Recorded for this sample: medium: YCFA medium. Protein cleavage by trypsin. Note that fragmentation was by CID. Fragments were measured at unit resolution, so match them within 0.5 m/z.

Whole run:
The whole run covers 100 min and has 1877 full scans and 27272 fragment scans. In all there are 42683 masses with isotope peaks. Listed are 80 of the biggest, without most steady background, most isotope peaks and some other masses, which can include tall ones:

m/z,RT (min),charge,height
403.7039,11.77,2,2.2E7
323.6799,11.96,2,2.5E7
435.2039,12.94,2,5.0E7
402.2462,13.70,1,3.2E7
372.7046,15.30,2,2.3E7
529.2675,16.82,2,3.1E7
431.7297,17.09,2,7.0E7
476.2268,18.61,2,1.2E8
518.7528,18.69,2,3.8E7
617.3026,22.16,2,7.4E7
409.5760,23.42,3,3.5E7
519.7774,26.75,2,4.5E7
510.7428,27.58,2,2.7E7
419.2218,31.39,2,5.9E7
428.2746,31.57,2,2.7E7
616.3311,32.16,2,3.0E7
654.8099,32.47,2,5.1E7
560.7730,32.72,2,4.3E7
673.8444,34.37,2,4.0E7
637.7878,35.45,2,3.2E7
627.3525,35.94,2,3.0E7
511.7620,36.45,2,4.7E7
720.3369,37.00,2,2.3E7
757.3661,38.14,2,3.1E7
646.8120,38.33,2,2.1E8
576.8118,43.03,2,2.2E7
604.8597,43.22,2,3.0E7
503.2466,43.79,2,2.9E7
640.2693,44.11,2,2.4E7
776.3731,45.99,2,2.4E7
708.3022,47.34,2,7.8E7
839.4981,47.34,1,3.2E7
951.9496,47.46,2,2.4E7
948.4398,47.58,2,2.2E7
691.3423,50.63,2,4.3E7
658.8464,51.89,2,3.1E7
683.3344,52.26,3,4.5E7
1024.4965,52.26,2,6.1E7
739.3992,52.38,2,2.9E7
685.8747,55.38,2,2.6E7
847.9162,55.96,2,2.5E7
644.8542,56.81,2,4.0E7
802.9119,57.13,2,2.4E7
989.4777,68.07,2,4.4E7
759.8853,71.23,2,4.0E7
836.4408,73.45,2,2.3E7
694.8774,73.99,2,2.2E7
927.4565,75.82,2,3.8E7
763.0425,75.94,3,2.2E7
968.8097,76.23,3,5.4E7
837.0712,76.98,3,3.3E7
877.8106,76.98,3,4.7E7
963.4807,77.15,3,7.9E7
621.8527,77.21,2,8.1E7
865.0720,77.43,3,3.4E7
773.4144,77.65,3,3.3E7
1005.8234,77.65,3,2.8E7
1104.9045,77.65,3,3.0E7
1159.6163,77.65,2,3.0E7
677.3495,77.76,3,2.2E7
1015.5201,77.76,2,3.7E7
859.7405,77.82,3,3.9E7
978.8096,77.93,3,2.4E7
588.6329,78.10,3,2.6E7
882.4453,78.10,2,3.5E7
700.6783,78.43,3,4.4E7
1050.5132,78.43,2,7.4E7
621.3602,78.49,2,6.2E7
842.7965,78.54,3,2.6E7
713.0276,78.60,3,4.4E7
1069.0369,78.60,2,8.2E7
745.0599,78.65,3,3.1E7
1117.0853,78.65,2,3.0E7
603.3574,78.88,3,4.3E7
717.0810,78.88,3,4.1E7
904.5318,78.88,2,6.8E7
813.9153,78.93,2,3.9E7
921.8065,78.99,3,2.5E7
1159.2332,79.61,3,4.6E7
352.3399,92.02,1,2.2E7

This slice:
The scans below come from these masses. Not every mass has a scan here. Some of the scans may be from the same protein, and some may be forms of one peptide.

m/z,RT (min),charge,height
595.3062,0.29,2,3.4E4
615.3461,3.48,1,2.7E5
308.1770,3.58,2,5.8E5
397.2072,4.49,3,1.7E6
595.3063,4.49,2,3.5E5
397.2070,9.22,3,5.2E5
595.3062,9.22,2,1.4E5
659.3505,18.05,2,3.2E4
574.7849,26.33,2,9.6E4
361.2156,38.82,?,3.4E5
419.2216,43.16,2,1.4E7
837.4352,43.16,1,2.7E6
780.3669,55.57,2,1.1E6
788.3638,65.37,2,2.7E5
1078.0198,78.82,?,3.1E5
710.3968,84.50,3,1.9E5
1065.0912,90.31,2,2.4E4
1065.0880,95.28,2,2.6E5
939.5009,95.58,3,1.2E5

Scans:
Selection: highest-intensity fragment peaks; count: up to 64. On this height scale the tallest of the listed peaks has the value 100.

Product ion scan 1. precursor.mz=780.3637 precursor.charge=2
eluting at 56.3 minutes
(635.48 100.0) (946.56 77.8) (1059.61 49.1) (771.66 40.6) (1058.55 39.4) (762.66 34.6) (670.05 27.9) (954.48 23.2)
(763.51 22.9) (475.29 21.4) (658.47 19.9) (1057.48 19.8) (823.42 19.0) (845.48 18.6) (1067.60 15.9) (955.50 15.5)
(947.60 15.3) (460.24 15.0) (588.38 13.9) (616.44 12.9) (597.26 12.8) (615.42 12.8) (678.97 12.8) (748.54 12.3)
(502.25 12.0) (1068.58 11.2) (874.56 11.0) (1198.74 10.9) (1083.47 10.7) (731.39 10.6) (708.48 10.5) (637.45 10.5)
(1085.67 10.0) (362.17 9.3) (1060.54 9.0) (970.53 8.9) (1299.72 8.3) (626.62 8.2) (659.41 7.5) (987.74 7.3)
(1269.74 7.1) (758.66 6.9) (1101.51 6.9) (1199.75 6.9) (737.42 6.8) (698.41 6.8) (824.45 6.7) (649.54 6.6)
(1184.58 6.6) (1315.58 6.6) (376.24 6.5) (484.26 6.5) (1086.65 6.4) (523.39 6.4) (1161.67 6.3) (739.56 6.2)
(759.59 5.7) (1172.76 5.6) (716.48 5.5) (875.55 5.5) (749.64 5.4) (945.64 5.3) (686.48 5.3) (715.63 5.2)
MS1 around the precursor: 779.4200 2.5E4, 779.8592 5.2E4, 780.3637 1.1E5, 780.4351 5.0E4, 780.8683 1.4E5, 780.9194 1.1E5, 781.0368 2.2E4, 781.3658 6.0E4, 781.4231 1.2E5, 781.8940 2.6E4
Sequence: LMTM[Oxidation]LMDANFTQK, probability 50%; or LM[Oxidation]TMLMDANFTQK, probability 50%
Fragment matches (top candidate): 771.66 = p-H2O^2+, 954.48 = y8, 475.29 = b4-H2O, 658.47 = y11^2+, 823.42 = y7, 1067.60 = y9, 955.50 = y8 isotope, 588.38 = b5-H2O, 1068.58 = y9 isotope, 708.48 = y6, 637.45 = y5, 737.42 = b6, 1184.58 = b10, 1315.58 = y11, 376.24 = y3, 523.39 = y4

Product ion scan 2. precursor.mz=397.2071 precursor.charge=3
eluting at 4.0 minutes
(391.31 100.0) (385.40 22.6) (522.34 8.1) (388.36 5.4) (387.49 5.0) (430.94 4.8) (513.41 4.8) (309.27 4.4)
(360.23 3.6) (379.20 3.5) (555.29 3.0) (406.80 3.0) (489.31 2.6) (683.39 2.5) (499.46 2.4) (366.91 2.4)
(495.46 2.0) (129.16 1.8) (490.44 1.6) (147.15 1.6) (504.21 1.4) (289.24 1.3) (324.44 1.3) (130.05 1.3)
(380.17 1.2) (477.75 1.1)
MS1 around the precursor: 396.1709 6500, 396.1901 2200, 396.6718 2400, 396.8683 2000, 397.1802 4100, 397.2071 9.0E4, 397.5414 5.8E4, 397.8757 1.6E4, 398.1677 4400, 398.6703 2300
Sequence: EAEKDKEAAAK, probability 99%
Fragment matches: 391.31 = p-H2O^3+, 522.34 = b10^2+, 430.94 = y8^2+, 513.41 = b10-H2O^2+, 309.27 = y6^2+, 360.23 = y4, 555.29 = b5-H2O, 406.80 = b7-H2O^2+, 489.31 = y5, 683.39 = b6-H2O, 366.91 = y7^2+

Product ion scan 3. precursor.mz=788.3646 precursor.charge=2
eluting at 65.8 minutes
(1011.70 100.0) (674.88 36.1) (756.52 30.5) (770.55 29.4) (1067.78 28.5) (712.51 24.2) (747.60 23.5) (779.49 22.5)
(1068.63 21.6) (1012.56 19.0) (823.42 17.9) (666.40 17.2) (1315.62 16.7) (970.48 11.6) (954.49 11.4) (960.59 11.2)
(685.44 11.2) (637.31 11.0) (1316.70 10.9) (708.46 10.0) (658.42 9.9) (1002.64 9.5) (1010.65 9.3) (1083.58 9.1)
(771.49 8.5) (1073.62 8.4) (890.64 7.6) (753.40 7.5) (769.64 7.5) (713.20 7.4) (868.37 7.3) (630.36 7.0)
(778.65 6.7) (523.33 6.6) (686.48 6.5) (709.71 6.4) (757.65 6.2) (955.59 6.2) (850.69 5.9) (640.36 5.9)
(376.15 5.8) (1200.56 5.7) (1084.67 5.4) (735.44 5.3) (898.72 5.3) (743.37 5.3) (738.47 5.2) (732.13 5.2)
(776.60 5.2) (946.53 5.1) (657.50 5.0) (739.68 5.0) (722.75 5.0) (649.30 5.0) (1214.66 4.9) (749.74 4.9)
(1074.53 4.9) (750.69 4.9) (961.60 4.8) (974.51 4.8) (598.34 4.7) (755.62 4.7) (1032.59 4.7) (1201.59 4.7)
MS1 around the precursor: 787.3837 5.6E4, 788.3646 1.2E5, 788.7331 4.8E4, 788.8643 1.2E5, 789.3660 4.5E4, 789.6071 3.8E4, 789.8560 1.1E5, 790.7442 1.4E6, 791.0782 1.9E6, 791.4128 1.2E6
Sequence: LM[Oxidation]TM[Oxidation]LMDANFTQK, probability 60%; or LM[Oxidation]TMLM[Oxidation]DANFTQK, probability 40%
Fragment matches (top candidate): 779.49 = p-H2O^2+, 823.42 = y7, 1315.62 = y11, 954.49 = y8, 637.31 = y5, 1316.70 = y11 isotope, 708.46 = y6, 658.42 = y11^2+, 753.40 = b6, 868.37 = b7, 523.33 = y4, 955.59 = y8 isotope, 376.15 = y3, 1200.56 = b10, 735.44 = b6-H2O, 1214.66 = y10, 1201.59 = b10 isotope

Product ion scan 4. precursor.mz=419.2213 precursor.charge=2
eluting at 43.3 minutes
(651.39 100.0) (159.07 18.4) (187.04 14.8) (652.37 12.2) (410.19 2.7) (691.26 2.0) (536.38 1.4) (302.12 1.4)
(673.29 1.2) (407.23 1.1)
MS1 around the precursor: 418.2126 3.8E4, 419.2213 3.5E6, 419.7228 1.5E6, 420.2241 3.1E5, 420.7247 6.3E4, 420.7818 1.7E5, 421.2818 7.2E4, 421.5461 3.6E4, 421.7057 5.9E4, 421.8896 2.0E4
Sequence: SVDEFLK, probability 99%
Fragment matches: 651.39 = y5, 159.07 = a2, 187.04 = b2, 652.37 = y5 isotope, 410.19 = p-H2O^2+, 691.26 = b6, 302.12 = b3, 673.29 = b6-H2O, 407.23 = y3

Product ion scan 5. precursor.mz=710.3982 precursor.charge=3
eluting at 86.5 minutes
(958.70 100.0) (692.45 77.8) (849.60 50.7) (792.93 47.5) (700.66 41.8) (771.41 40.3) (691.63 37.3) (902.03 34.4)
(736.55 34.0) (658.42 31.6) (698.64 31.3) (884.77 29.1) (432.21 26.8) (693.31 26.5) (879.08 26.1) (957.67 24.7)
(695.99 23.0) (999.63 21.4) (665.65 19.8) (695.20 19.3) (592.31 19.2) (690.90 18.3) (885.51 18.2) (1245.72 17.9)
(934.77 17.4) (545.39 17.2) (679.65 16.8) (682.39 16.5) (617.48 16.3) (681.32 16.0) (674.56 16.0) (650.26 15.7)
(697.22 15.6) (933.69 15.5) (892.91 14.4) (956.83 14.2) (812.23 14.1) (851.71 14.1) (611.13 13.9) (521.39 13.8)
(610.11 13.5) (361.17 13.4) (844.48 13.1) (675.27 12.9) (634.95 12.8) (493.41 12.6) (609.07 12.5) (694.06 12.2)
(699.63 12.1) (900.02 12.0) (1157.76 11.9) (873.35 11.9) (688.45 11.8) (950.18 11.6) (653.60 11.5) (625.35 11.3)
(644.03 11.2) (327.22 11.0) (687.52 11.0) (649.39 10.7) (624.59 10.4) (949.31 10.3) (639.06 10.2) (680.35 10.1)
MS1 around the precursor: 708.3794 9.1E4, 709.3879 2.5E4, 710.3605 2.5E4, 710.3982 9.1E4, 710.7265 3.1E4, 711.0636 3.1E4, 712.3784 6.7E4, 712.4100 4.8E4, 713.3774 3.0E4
Sequence: NVLTSSEIQSADIIILAVDK, probability 99%
Fragment matches: 958.70 = y18^2+, 849.60 = b16^2+, 792.93 = b15^2+, 771.41 = y7, 902.03 = y17^2+, 736.55 = b14^2+, 658.42 = y6, 432.21 = y4, 999.63 = y9, 1245.72 = b12, 934.77 = b18^2+, 545.39 = y5, 851.71 = y16^2+, 521.39 = b10-H2O^2+, 361.17 = y3, 844.48 = b8, 1157.76 = y11, 327.22 = b3

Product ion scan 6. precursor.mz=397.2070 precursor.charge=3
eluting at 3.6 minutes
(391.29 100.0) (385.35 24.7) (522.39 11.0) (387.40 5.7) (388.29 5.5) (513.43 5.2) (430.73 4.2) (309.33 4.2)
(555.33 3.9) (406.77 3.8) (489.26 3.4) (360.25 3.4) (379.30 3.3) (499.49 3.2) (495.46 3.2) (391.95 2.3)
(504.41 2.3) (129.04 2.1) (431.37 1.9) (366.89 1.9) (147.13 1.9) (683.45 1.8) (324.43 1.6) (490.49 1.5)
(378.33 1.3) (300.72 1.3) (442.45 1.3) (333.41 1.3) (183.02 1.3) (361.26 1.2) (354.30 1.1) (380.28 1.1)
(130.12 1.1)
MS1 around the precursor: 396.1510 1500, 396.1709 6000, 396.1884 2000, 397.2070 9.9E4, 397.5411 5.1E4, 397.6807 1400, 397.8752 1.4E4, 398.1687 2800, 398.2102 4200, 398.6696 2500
The same precursor as scan 2 and at about the same time. The peaks in common include scan 2's b10^2+, y4, y5, y6^2+ and y8^2+.
Sequence: EAEKDKEAAAK, probability 99%
Fragment matches: 391.29 = p-H2O^3+, 522.39 = b10^2+, 513.43 = b10-H2O^2+, 430.73 = y8^2+, 309.33 = y6^2+, 555.33 = b5-H2O, 406.77 = b7-H2O^2+, 489.26 = y5, 360.25 = y4, 495.46 = y9^2+, 129.04 = y1-H2O, 361.26 = y4 isotope

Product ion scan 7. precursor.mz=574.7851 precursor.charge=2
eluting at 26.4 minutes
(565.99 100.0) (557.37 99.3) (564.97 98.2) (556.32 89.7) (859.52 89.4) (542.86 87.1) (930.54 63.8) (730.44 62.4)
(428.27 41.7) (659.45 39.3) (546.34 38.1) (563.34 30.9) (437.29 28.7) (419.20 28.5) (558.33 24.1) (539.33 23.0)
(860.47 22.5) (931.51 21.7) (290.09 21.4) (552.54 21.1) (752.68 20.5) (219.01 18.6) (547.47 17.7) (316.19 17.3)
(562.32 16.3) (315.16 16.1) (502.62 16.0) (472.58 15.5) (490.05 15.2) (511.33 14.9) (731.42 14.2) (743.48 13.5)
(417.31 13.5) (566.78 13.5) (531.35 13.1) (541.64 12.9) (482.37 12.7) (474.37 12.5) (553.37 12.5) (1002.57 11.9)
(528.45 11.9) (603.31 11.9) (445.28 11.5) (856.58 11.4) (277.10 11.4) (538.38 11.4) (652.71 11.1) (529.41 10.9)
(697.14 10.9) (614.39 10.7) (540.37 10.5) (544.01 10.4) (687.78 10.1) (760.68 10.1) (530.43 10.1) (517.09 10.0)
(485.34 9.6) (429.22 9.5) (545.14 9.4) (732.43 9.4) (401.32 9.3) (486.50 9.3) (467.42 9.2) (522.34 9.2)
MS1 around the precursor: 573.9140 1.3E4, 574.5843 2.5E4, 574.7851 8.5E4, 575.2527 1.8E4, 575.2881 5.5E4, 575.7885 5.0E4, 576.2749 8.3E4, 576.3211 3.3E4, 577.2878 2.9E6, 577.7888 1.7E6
Sequence: M[Oxidation]AAEALEQAAK, probability 99%
Fragment matches: 565.99 = p-H2O^2+, 859.52 = y8, 930.54 = y9, 730.44 = y7, 659.45 = y6, 546.34 = y5, 419.20 = b4, 290.09 = b3, 219.01 = b2, 547.47 = y5 isotope, 731.42 = y7 isotope, 417.31 = y4, 1002.57 = b10, 603.31 = b6

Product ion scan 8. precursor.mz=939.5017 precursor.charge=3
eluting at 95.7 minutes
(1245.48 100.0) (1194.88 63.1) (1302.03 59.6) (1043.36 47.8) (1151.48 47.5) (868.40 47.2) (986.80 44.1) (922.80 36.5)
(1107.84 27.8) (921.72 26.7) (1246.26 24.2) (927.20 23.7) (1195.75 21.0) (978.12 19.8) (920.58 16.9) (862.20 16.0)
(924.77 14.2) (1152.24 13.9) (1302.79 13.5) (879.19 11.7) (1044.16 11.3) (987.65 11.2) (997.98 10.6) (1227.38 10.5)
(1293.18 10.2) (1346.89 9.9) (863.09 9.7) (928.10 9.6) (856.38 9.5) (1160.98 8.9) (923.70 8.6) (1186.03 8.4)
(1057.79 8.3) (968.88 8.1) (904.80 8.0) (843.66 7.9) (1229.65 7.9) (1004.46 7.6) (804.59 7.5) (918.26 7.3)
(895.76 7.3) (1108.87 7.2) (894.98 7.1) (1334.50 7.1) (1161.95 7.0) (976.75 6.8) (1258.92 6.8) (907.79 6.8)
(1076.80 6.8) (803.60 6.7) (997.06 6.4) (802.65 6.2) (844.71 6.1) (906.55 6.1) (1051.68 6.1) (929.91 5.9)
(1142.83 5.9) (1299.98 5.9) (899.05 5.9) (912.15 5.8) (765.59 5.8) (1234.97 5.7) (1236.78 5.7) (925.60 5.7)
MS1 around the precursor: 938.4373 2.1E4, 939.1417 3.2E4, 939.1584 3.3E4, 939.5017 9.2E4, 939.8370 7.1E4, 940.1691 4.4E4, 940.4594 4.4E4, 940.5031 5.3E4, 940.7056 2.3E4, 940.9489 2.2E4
Sequence: NVLTSSEIQSADIIILAVDKNVEMGR with an M+1 precursor, probability 65%; or NVLTSSEIQ[Deamidated]SADIIILAVDKNVEMGR, probability 10%; or NVLTSSEIQSADIIILAVDKN[Deamidated]VEMGR, probability 10%
Fragment matches (top candidate): 1245.48 = y23^2+ or b12, 1194.88 = y22^2+, 1302.03 = y24^2+, 1043.36 = y19^2+, 1151.48 = y21^2+, 868.40 = y24^3+, 986.80 = y18^2+, 922.80 = y17^2+, 1107.84 = y20^2+, 879.19 = y16^2+, 1227.38 = b23^2+, 843.66 = y15^2+

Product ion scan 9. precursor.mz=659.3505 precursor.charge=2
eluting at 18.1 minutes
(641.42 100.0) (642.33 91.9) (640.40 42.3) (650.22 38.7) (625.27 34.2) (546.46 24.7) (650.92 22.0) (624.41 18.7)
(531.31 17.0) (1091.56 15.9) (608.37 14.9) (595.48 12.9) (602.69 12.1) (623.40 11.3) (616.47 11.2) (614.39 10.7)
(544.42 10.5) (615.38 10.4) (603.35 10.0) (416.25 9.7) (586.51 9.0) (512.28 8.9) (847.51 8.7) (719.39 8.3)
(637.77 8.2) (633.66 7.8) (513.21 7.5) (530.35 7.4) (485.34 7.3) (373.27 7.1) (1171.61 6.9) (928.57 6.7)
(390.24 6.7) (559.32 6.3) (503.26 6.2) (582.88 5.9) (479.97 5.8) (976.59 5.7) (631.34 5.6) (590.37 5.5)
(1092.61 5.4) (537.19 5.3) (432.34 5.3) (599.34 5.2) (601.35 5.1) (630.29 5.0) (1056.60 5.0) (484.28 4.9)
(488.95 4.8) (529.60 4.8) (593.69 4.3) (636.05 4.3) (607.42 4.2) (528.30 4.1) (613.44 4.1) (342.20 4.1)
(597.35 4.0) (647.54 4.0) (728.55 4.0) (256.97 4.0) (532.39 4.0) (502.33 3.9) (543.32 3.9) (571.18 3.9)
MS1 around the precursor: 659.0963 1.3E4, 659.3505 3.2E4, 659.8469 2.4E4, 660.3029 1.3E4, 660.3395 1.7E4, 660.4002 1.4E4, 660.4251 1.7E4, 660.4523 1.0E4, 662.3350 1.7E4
Sequence: IIDEKEAEKDK, probability 98%
Fragment matches: 650.22 = p-H2O^2+, 546.46 = y9^2+, 1091.56 = y9, 602.69 = y10^2+, 586.51 = b10^2+, 847.51 = y7, 719.39 = y6, 373.27 = y3-NH3, 1171.61 = b10, 928.57 = b8, 390.24 = y3, 976.59 = y8, 590.37 = y5, 1092.61 = y9 isotope, 599.34 = b5, 1056.60 = b9, 488.95 = y8^2+, 342.20 = b3, 728.55 = b6, 502.33 = y4-NH3

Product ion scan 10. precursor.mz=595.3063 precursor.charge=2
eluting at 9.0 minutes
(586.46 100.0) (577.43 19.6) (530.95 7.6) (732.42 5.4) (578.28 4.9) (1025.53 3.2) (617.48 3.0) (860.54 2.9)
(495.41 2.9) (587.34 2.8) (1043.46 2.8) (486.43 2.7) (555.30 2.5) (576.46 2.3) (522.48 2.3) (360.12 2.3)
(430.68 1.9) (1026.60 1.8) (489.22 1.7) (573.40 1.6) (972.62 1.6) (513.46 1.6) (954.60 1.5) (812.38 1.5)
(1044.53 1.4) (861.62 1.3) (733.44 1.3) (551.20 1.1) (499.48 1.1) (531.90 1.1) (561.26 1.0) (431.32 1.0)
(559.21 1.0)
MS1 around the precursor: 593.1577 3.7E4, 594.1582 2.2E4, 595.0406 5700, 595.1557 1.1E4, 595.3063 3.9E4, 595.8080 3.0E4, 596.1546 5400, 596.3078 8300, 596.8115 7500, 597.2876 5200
Sequence: EAEKDKEAAAK, probability 99%
Fragment matches: 586.46 = p-H2O^2+, 530.95 = y10^2+, 732.42 = y7, 1025.53 = b10-H2O, 617.48 = y6, 860.54 = y8, 495.41 = y9^2+, 1043.46 = b10, 486.43 = y9-H2O^2+, 555.30 = b5-H2O, 360.12 = y4, 1044.53 = b10 isotope, 861.62 = y8 isotope, 733.44 = y7 isotope

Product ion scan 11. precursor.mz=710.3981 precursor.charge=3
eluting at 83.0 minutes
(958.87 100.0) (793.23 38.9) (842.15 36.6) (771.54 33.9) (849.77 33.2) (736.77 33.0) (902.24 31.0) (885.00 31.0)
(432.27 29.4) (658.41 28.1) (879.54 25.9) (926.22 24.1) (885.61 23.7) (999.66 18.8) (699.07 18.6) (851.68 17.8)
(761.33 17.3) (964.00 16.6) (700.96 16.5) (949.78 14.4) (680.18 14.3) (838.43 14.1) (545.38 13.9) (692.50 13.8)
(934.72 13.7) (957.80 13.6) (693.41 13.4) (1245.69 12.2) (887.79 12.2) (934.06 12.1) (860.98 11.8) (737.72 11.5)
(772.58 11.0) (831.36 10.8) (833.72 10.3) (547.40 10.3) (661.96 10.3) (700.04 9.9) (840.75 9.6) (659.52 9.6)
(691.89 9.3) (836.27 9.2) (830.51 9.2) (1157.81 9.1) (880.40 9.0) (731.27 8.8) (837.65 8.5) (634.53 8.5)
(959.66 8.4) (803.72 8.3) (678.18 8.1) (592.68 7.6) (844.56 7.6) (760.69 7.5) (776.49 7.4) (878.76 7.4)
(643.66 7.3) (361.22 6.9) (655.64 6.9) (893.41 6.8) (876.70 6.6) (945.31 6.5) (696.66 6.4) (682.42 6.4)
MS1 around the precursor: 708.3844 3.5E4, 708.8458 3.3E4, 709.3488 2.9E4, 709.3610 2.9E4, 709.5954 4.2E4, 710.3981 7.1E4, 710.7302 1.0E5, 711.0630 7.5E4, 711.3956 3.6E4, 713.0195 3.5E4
Same precursor as scan 5, but 4 min earlier. The peaks in common include that scan's y5, y6, y7, y9, y11, y16^2+, y17^2+ and y18^2+.
Sequence: NVLTSSEIQSADIIILAVDK, probability 99%
Fragment matches: 958.87 = y18^2+, 793.23 = b15^2+, 771.54 = y7, 849.77 = b16^2+, 736.77 = b14^2+, 902.24 = y17^2+, 885.00 = b17^2+, 432.27 = y4, 658.41 = y6, 999.66 = y9, 851.68 = y16^2+, 680.18 = b13^2+, 545.38 = y5, 934.72 = b18^2+, 1245.69 = b12, 772.58 = y7 isotope, 659.52 = y6 isotope, 1157.81 = y11, 731.27 = b7, 634.53 = y12-H2O^2+, 844.56 = b8, 643.66 = y12^2+, 361.22 = y3

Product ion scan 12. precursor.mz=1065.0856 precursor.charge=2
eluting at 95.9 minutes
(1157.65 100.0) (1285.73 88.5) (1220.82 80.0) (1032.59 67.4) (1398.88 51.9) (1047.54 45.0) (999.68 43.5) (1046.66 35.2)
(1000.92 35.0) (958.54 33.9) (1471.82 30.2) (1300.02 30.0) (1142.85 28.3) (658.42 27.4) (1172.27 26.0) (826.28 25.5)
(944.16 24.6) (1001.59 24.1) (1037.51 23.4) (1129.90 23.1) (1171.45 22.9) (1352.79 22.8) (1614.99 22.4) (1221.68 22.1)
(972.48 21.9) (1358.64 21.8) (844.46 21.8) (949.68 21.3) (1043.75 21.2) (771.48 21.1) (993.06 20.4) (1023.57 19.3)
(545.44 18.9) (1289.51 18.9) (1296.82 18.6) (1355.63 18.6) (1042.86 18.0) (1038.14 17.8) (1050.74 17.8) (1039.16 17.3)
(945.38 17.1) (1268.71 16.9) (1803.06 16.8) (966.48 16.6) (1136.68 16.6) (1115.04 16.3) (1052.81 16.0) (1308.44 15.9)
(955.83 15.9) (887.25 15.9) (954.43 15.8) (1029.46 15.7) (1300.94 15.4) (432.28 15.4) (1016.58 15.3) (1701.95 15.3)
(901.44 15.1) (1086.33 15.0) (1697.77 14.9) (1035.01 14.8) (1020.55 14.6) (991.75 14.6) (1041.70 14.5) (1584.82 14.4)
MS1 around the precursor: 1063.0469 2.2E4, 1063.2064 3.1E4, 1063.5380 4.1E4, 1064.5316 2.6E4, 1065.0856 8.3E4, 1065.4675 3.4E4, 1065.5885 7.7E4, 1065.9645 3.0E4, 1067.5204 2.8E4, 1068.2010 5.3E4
Same neutral mass as scan 11, in a different charge state, but 13 min later. The peaks in common include scan 11's b8, y4, y5, y6, y7, y9, y11 and y18^2+.
Sequence: NVLTSSEIQSADIIILAVDK, probability 99%
Fragment matches: 1157.65 = y11, 1285.73 = y12, 1398.88 = y13, 999.68 = y9, 958.54 = y18^2+, 1471.82 = b14, 658.42 = y6, 1614.99 = y15, 972.48 = b9, 1358.64 = b13, 844.46 = b8, 949.68 = y18-H2O^2+, 771.48 = y7, 545.44 = y5, 1268.71 = y12-NH3, 1803.06 = y17, 954.43 = b9-H2O, 432.28 = y4, 1701.95 = y16, 1584.82 = b15

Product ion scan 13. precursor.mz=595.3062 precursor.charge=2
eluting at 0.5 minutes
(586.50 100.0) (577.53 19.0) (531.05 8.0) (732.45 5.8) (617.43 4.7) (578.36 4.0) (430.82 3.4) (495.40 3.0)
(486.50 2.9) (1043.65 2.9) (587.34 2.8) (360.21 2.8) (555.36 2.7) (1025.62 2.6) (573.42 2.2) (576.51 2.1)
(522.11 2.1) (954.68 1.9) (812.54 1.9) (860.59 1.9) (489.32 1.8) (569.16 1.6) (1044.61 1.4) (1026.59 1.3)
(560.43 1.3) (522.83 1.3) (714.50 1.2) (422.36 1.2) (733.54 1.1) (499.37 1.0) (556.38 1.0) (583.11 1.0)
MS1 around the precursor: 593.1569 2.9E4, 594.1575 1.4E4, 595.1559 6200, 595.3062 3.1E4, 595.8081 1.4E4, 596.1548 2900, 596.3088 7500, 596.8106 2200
The same precursor as scan 10, but 9 min earlier. Recurring here: that scan's y4, y6, y7, y9^2+ and y10^2+.
Sequence: EAEKDKEAAAK, probability 99%
Fragment matches: 586.50 = p-H2O^2+, 531.05 = y10^2+, 732.45 = y7, 617.43 = y6, 430.82 = y8^2+, 495.40 = y9^2+, 360.21 = y4, 555.36 = b5-H2O, 1025.62 = b10-H2O, 573.42 = b5, 733.54 = y7 isotope

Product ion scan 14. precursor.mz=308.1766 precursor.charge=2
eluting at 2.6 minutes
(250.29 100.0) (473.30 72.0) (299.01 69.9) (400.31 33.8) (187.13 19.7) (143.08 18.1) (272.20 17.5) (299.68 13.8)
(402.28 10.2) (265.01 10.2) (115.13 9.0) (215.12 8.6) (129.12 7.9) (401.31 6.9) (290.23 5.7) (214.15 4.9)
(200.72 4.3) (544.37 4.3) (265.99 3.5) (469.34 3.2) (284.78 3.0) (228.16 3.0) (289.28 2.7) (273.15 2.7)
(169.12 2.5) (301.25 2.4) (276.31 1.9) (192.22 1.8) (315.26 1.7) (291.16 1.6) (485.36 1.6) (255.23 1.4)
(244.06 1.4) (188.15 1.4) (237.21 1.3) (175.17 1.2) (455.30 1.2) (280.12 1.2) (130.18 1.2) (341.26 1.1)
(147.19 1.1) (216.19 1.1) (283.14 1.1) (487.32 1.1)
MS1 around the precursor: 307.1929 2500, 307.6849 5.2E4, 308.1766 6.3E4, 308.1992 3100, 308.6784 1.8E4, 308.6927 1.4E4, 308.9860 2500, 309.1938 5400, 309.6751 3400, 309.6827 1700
Sequence: AAASAPK, probability 99%
Fragment matches: 473.30 = y5, 299.01 = p-H2O^2+, 143.08 = b2, 402.28 = y4, 115.13 = a2, 129.12 = y1-H2O, 214.15 = b3, 544.37 = y6, 469.34 = b6, 301.25 = b4

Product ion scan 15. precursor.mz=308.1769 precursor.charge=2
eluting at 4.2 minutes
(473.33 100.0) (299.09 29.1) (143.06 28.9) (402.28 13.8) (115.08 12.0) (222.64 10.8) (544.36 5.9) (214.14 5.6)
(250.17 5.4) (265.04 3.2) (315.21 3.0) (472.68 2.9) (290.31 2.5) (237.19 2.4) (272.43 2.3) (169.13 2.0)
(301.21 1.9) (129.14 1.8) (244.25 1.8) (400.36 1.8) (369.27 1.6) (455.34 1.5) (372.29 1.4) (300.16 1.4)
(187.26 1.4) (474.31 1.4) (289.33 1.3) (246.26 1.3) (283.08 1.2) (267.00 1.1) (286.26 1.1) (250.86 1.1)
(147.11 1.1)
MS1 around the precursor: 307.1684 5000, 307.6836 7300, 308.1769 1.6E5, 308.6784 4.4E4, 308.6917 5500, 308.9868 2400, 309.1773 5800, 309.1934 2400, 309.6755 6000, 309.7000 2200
The same precursor as scan 14, but 2 min later. Shared peaks include scan 14's b2, b3, y4, y5 and y6.
Sequence: AAASAPK, probability 99%
Fragment matches: 473.33 = y5, 299.09 = p-H2O^2+, 143.06 = b2, 402.28 = y4, 115.08 = a2, 544.36 = y6, 214.14 = b3, 315.21 = y3, 237.19 = y5^2+, 474.31 = y5 isotope

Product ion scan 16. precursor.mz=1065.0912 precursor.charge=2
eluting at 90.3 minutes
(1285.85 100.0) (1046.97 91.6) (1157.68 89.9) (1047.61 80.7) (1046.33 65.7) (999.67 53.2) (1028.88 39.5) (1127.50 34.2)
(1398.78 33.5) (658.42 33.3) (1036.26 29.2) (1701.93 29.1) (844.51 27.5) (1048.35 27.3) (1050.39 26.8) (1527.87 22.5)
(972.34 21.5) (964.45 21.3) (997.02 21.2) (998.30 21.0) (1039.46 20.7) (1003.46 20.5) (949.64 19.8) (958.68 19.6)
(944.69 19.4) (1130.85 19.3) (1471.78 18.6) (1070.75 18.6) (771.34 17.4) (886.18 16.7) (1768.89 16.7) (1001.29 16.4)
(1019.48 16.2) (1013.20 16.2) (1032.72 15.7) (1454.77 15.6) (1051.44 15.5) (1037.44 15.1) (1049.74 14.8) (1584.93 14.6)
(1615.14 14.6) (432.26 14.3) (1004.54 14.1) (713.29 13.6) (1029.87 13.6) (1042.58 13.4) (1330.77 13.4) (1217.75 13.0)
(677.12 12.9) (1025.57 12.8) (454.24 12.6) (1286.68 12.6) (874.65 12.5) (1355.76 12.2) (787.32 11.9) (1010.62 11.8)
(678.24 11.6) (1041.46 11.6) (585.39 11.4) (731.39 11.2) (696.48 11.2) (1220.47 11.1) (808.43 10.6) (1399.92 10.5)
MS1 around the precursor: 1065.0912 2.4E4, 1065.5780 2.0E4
The same neutral mass as scan 11, at another charge, but 7 min later. The peaks in common include that scan's b7, b8, y4, y6, y9, y11 and y18^2+.
Sequence: NVLTSSEIQSADIIILAVDK, probability 99%
Fragment matches: 1285.85 = y12, 1157.68 = y11, 999.67 = y9, 1398.78 = y13, 658.42 = y6, 1701.93 = y16, 844.51 = b8, 1527.87 = y14, 958.68 = y18^2+, 1471.78 = b14, 1070.75 = y10, 1768.89 = b17, 1454.77 = b14-NH3, 1584.93 = b15, 432.26 = y4, 713.29 = b7-H2O, 1042.58 = b10-NH3, 1286.68 = y12 isotope, 1041.46 = b10-H2O, 585.39 = b6-NH3, 731.39 = b7, 1399.92 = y13 isotope

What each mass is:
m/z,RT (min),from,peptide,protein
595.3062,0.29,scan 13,EAEKDKEAAAK,"PTS system, fructose-specific IIC component (A0A1M5TQ28)"
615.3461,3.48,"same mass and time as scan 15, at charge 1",AAASAPK,"PTS system, fructose-specific IIC component (A0A1M5TQ28)"
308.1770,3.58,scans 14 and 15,AAASAPK,"PTS system, fructose-specific IIC component (A0A1M5TQ28)"
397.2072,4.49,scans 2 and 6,EAEKDKEAAAK,"PTS system, fructose-specific IIC component (A0A1M5TQ28)"
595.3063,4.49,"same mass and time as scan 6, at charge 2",EAEKDKEAAAK,"PTS system, fructose-specific IIC component (A0A1M5TQ28)"
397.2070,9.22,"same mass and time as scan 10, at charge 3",EAEKDKEAAAK,"PTS system, fructose-specific IIC component (A0A1M5TQ28)"
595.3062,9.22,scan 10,EAEKDKEAAAK,"PTS system, fructose-specific IIC component (A0A1M5TQ28)"
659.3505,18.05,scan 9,IIDEKEAEKDK,"PTS system, fructose-specific IIC component (A0A1M5TQ28)"
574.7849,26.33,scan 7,M[Oxidation]AAEALEQAAK,"PTS system, fructose-specific IIC component (A0A1M5TQ28)"
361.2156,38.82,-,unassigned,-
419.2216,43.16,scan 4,SVDEFLK,"PTS system, fructose-specific IIC component (A0A1M5TQ28)"
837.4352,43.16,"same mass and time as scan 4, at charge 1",SVDEFLK,"PTS system, fructose-specific IIC component (A0A1M5TQ28)"
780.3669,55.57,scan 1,LMTM[Oxidation]LMDANFTQK (site uncertain),"PTS system, fructose-specific IIC component (A0A1M5TQ28)"
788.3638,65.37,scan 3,LM[Oxidation]TM[Oxidation]LMDANFTQK (site uncertain),"PTS system, fructose-specific IIC component (A0A1M5TQ28)"
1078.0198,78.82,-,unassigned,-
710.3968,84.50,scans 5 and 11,NVLTSSEIQSADIIILAVDK,"PTS system, fructose-specific IIC component (A0A1M5TQ28)"
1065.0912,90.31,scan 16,NVLTSSEIQSADIIILAVDK,"PTS system, fructose-specific IIC component (A0A1M5TQ28)"
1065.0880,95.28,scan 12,NVLTSSEIQSADIIILAVDK,"PTS system, fructose-specific IIC component (A0A1M5TQ28)"
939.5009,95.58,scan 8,NVLTSSEIQSADIIILAVDKNVEMGR with an M+1 precursor (uncertain),"PTS system, fructose-specific IIC component (A0A1M5TQ28)"

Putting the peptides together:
- Scans 1, 2, 3, 4, 5, 6, 7, 8, 9, 10, 11, 12, 13, 14, 15 and 16: 8 peptides of PTS system, fructose-specific IIC component (SAMN02745229_00588, A0A1M5TQ28, Butyrivibrio fibrisolvens). These scans cover residues 120-132, 138-167, 186-196 and 214-239 of its 689 residues.